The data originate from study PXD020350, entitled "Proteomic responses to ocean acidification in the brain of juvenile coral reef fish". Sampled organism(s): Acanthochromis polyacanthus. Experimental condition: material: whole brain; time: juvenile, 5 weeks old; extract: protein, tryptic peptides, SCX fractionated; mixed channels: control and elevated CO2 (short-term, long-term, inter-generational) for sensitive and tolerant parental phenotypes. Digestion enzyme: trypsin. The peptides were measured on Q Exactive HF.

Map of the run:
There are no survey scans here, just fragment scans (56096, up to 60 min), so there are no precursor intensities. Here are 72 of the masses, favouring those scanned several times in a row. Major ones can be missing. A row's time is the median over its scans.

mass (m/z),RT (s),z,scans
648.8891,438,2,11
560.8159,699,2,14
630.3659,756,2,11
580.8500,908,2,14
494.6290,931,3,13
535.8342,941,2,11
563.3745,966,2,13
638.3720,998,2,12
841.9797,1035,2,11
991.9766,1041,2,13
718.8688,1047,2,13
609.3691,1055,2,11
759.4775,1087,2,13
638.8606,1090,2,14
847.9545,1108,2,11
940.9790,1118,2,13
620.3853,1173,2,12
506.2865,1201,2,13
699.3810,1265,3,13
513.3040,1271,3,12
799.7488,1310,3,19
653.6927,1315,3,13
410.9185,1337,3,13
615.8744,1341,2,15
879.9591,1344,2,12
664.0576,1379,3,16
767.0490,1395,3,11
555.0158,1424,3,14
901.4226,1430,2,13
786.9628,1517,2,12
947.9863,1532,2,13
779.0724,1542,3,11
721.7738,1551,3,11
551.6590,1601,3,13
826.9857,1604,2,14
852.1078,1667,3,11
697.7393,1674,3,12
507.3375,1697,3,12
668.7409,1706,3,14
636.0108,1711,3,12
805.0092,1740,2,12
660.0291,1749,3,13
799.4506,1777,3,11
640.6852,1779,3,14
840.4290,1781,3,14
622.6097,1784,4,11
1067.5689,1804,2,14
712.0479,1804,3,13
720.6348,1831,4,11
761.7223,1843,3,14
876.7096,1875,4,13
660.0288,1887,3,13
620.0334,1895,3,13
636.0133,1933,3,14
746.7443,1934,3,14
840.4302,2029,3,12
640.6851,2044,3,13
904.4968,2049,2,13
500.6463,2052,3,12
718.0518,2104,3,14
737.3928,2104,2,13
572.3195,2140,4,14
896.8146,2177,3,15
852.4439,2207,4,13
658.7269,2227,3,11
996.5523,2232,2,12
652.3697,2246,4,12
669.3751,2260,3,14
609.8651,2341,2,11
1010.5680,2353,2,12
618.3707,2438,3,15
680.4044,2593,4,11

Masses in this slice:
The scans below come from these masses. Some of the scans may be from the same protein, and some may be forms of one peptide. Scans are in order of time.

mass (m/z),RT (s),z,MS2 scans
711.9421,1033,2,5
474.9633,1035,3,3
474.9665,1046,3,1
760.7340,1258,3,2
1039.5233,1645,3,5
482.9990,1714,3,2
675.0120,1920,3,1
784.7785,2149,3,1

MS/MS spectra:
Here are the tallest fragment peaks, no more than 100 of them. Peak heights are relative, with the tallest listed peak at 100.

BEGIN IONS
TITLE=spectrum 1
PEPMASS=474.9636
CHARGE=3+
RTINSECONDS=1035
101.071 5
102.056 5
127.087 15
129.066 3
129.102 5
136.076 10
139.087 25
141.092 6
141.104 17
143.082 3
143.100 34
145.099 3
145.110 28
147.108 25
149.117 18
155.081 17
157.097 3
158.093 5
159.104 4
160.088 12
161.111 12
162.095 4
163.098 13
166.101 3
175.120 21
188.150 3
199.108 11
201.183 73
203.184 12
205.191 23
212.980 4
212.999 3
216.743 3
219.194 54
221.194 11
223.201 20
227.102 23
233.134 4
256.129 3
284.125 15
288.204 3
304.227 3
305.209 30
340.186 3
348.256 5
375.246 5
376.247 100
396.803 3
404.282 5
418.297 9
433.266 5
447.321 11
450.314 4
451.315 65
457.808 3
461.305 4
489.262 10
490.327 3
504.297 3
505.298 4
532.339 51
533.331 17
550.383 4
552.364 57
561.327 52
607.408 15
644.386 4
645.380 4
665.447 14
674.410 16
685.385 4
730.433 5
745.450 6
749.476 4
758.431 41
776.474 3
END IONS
Proposed sequence: [+304.2054]-AQGLAAGK[+304.2054]V (70%); [+304.2054]-AVGPEITK[+304.2054] (15%)
The evidence is split between these peptides.
Protein: Prefoldin subunit 6 (A0A3Q1EZT6), if the peptide is right
What each peak is (first sequence):
550.383 → y2
607.408 → y3
749.476 → y5
375.246 → y5(2+)
376.247 → b1
504.297 → b2
561.327 → b3
674.410 → b4
745.450 → b5
348.256 → a1
533.331 → a3
101.071 → imm Q
305.209 → tag ion

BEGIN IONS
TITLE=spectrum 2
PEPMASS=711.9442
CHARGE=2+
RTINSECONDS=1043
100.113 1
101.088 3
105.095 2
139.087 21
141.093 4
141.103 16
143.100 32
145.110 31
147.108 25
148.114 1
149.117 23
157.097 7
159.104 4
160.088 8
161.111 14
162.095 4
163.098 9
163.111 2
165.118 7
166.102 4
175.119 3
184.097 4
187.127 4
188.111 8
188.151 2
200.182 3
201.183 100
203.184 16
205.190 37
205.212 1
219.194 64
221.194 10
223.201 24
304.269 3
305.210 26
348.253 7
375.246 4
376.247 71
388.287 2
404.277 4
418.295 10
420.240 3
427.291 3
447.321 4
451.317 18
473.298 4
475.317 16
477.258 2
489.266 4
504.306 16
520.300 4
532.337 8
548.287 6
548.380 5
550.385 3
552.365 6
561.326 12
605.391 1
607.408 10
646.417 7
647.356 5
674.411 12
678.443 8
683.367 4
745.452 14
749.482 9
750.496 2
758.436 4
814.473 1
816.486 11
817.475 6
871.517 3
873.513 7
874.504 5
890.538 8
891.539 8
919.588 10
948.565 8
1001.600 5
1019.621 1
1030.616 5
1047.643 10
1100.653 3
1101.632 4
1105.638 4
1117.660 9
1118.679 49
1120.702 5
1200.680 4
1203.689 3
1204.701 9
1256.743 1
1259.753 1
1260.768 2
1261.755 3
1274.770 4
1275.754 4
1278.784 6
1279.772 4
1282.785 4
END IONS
Proposed sequence: [+304.2054]-AQGLAAGK[+304.2054]V (99%)
Protein: Prefoldin subunit 6 (A0A3Q1EZT6)
What each peak is:
550.385 → y2
607.408 → y3
678.443 → y4
749.482 → y5
375.246 → y5(2+)
919.588 → y7
1047.643 → y8
376.247 → b1
504.306 → b2
561.326 → b3
674.411 → b4
745.452 → b5
816.486 → b6
873.513 → b7
1030.616 → y8-17
348.253 → a1
646.417 → a4
305.210 → tag ion
Apparently also in the isolation window: [+304.2054]-AVGPEITK[+304.2054], charge 2, m/z 711.94; its peaks: y1 451.317, b2 475.317, b3 532.337, y2 552.365, b5 758.436, b6 871.517, y5 891.539, y6 948.565

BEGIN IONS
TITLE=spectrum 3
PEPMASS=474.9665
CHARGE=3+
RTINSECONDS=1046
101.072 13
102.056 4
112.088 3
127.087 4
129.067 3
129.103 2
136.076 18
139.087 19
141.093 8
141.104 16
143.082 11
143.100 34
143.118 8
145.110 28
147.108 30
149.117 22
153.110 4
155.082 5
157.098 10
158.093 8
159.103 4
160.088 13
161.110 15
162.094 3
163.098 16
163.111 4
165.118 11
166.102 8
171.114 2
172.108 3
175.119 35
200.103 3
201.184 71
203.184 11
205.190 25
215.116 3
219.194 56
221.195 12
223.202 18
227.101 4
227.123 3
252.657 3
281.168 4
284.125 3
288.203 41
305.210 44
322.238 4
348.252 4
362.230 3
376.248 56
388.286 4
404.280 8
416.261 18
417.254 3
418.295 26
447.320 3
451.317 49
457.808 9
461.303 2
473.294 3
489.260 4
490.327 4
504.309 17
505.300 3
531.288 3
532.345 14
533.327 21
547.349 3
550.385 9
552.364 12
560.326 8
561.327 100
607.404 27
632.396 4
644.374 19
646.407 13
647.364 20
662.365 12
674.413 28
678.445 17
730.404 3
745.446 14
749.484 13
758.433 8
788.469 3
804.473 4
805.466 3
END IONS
The same neutral mass as scan 2, in a different charge state and at about the same time. Shared peaks include that scan's b2, b3, b4, b5, y2, y3, y4 and y5.
Proposed sequence: [+304.2054]-AQGLAAGK[+304.2054]V (99%)
Protein: Prefoldin subunit 6 (A0A3Q1EZT6)
What each peak is:
550.385 → y2
607.404 → y3
678.445 → y4
749.484 → y5
376.248 → b1
504.309 → b2
561.327 → b3
674.413 → b4
745.446 → b5
348.252 → a1
533.327 → a3
200.103 → internal AAG
101.072 → imm Q
305.210 → tag ion

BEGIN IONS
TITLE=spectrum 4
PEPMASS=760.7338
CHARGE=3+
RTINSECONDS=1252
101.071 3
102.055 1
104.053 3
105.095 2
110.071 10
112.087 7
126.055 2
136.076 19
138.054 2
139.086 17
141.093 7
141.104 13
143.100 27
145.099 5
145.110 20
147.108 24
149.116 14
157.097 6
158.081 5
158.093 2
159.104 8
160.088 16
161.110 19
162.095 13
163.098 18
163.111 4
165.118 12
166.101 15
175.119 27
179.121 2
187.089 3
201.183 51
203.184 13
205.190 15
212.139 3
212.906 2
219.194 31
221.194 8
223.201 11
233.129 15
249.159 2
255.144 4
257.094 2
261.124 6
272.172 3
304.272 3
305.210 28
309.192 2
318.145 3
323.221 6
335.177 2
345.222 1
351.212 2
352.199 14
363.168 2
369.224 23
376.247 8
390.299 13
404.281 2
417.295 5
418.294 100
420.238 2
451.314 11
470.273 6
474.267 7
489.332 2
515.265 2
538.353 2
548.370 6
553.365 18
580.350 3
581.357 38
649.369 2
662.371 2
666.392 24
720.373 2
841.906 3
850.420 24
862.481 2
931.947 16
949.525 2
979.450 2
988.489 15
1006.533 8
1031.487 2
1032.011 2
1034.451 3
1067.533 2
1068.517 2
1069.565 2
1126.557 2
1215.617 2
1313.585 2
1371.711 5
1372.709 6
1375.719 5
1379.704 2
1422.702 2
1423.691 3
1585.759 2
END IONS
Proposed sequence: [+304.2054]-LYPYGGGGGMGSGRPVTPPR (90%)
Protein: Serine/threonine-protein phosphatase (A0A3Q1GP76)
What each peak is:
175.119 → y1
272.172 → y2
369.224 → y3
470.273 → y4
666.392 → y6
850.420 → y18(2+)
931.947 → y19(2+)
418.294 → b1
581.357 → b2
1069.565 → b8
158.093 → y1-17
255.144 → y2-17
351.212 → y3-18
352.199 → y3-17
649.369 → y6-17
862.481 → y8-17
949.525 → y9-17
1006.533 → y10-17
1422.702 → y16-17
1585.759 → y17-17
841.906 → y18-17(2+)
390.299 → a1
553.365 → a2
318.145 → internal PYG
104.053 → imm M
112.087 → imm R-17
136.076 → imm Y
305.210 → tag ion

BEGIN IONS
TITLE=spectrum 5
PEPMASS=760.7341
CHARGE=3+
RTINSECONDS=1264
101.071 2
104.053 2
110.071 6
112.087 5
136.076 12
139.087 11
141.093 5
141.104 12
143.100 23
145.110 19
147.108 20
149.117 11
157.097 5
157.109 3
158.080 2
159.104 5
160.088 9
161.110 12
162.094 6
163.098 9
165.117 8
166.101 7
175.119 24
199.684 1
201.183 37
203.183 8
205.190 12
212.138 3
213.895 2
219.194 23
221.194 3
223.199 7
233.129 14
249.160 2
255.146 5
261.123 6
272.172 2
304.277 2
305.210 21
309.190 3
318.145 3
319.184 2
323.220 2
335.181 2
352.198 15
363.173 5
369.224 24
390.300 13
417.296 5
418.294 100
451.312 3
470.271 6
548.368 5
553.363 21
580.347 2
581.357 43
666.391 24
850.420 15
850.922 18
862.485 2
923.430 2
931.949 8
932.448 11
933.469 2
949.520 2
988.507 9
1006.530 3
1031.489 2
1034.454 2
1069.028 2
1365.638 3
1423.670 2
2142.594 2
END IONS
The same precursor as scan 4 and at about the same time. The peaks in common include that scan's b2, y1, y2, y3, y4, y6, y18(2+) and y19(2+).
Proposed sequence: [+304.2054]-LYPYGGGGGMGSGRPVTPPR (90%)
Protein: Serine/threonine-protein phosphatase (A0A3Q1GP76)
What each peak is:
175.119 → y1
272.172 → y2
369.224 → y3
470.271 → y4
666.391 → y6
850.420 → y18(2+)
931.949 → y19(2+)
418.294 → b1
581.357 → b2
157.109 → y1-18
255.146 → y2-17
352.198 → y3-17
862.485 → y8-17
949.520 → y9-17
1006.530 → y10-17
923.430 → y19-17(2+)
390.300 → a1
553.363 → a2
233.129 → internal YP-28
261.123 → internal YP
318.145 → internal PYG
104.053 → imm M
112.087 → imm R-17
136.076 → imm Y
305.210 → tag ion
850.922 → y18(2+) isotope
932.448 → y19(2+) isotope

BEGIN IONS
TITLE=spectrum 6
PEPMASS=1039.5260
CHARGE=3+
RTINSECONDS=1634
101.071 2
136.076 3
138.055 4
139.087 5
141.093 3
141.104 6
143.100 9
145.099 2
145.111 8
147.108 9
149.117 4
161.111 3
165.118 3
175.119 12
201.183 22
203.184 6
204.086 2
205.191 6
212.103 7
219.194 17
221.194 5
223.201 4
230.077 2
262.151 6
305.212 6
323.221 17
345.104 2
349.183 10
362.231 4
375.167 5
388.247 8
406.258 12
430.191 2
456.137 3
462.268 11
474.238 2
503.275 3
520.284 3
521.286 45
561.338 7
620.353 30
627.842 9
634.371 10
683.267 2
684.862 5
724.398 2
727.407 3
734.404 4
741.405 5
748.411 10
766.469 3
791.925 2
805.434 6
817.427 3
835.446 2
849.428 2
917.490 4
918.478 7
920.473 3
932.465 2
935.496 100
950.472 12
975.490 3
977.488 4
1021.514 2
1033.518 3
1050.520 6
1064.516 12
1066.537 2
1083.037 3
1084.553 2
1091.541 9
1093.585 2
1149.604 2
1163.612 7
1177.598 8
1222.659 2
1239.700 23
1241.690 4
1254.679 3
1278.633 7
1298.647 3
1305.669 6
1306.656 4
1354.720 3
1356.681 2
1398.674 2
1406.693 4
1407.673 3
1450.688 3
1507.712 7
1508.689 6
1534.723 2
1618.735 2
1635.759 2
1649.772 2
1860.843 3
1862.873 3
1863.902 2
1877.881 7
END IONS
Proposed sequence: no peptide assigned

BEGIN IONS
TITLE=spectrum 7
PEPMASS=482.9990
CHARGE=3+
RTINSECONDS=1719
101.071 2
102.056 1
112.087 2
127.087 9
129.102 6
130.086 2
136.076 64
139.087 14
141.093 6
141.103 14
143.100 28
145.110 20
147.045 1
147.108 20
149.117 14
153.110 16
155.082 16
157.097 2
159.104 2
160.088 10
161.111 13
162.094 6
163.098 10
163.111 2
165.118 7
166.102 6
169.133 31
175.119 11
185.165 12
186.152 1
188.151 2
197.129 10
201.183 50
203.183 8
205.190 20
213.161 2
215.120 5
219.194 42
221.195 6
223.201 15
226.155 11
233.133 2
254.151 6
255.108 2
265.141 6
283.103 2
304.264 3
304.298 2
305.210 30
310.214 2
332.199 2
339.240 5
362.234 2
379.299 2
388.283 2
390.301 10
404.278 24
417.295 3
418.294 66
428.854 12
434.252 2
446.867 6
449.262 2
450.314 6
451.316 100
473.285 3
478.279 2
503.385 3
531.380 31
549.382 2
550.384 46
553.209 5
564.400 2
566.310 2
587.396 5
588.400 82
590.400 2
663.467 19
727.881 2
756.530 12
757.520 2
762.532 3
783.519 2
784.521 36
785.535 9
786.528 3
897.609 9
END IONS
Proposed sequence: [+304.2054]-LIGPVLVK[+304.2054] (99%)
Protein: Prefoldin subunit 6 (A0A3Q1EZT6)
What each peak is:
451.316 → y1
550.384 → y2
663.467 → y3
762.532 → y4
418.294 → b1
531.380 → b2
588.400 → b3
784.521 → b5
897.609 → b6
390.301 → a1
503.385 → a2
756.530 → a5
254.151 → internal GPV
310.214 → internal PVL
305.210 → tag ion

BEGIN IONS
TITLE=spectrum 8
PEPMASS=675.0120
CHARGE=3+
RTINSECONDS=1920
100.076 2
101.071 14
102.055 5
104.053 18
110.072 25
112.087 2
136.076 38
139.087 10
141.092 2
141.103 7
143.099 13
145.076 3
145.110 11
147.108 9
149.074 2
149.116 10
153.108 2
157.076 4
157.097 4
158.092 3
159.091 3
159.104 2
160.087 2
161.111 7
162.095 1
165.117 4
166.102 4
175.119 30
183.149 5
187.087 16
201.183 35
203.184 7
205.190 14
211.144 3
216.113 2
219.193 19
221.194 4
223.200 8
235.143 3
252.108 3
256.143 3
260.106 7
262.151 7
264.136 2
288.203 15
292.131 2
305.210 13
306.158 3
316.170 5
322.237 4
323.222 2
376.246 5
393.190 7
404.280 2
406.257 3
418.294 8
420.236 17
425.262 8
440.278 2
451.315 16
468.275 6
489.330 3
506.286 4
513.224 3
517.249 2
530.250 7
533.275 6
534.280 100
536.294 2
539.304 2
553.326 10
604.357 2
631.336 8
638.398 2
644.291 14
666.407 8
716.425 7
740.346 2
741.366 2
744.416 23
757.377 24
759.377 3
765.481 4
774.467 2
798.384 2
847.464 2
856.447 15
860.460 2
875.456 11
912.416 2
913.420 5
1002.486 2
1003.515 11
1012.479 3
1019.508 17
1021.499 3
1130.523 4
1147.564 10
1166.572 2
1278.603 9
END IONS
Proposed sequence: no peptide assigned
Several fragments fit a peptide of similar m/z: [+304.2054]-DNPLMQYVLNHSMR, charge 3, m/z 674.68; its peaks: y1 175.119, y2 306.158, y3 393.190, y4 530.250, b2 534.280, b3 631.336, y5 644.291, b4 744.416, y6 757.377, y7 856.447, b5 875.456, b6 1003.515, y8 1019.508, y9 1147.564, y10 1278.603

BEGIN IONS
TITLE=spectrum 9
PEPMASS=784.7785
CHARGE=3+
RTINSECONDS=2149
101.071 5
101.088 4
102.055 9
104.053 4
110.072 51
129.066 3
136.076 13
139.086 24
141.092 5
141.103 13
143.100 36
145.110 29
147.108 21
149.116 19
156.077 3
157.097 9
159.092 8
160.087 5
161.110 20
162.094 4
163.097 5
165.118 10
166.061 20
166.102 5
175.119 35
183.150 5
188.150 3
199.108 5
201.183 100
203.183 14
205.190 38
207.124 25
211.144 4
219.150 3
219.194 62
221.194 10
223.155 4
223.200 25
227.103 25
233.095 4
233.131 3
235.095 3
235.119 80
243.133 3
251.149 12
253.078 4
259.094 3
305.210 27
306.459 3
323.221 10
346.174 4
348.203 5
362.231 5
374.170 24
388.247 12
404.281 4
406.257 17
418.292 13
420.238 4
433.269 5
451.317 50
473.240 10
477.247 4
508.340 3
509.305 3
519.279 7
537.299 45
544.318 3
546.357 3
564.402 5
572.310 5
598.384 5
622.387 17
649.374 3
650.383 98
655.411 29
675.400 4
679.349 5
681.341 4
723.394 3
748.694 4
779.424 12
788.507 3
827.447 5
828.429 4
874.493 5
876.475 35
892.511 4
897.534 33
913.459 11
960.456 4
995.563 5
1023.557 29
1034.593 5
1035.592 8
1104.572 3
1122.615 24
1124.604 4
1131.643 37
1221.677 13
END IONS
Proposed sequence: [+304.2054]-TMIPEFVVPHLEGFK[+304.2054] (99%)
Protein: Mitochondrial ribosomal protein L41 (A0A3Q1HDC9)
What each peak is:
451.317 → y1
598.384 → y2
655.411 → y3
897.534 → y5
1034.593 → y6
1131.643 → y7
406.257 → b1
537.299 → b2
650.383 → b3
876.475 → b5
1023.557 → b6
1122.615 → b7
1221.677 → b8
509.305 → a2
622.387 → a3
348.203 → internal PHL
374.170 → internal PEF
473.240 → internal PEFV
477.247 → internal PHLE
572.310 → internal PEFVV
102.055 → imm E
104.053 → imm M
110.072 → imm H
305.210 → tag ion

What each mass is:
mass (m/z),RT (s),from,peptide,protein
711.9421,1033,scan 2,[+304.2054]-AQGLAAGK[+304.2054]V,Prefoldin subunit 6 (A0A3Q1EZT6)
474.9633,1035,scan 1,[+304.2054]-AQGLAAGK[+304.2054]V (uncertain),"Prefoldin subunit 6 (A0A3Q1EZT6), if the peptide is right"
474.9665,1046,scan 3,[+304.2054]-AQGLAAGK[+304.2054]V,Prefoldin subunit 6 (A0A3Q1EZT6)
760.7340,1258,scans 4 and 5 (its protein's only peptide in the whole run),[+304.2054]-LYPYGGGGGMGSGRPVTPPR,Serine/threonine-protein phosphatase (A0A3Q1GP76) (rests on one peptide)
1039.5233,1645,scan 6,unknown,-
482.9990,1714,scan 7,[+304.2054]-LIGPVLVK[+304.2054],Prefoldin subunit 6 (A0A3Q1EZT6)
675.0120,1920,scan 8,unknown,-
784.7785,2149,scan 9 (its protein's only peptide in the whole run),[+304.2054]-TMIPEFVVPHLEGFK[+304.2054],Mitochondrial ribosomal protein L41 (A0A3Q1HDC9) (rests on one peptide)

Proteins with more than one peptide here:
- Scans 2, 3 and 7: 2 peptides of Prefoldin subunit 6 (A0A3Q1EZT6). These scans cover residues 59-66 and 118-126 of its 126 residues. Scan 1 may belong here too.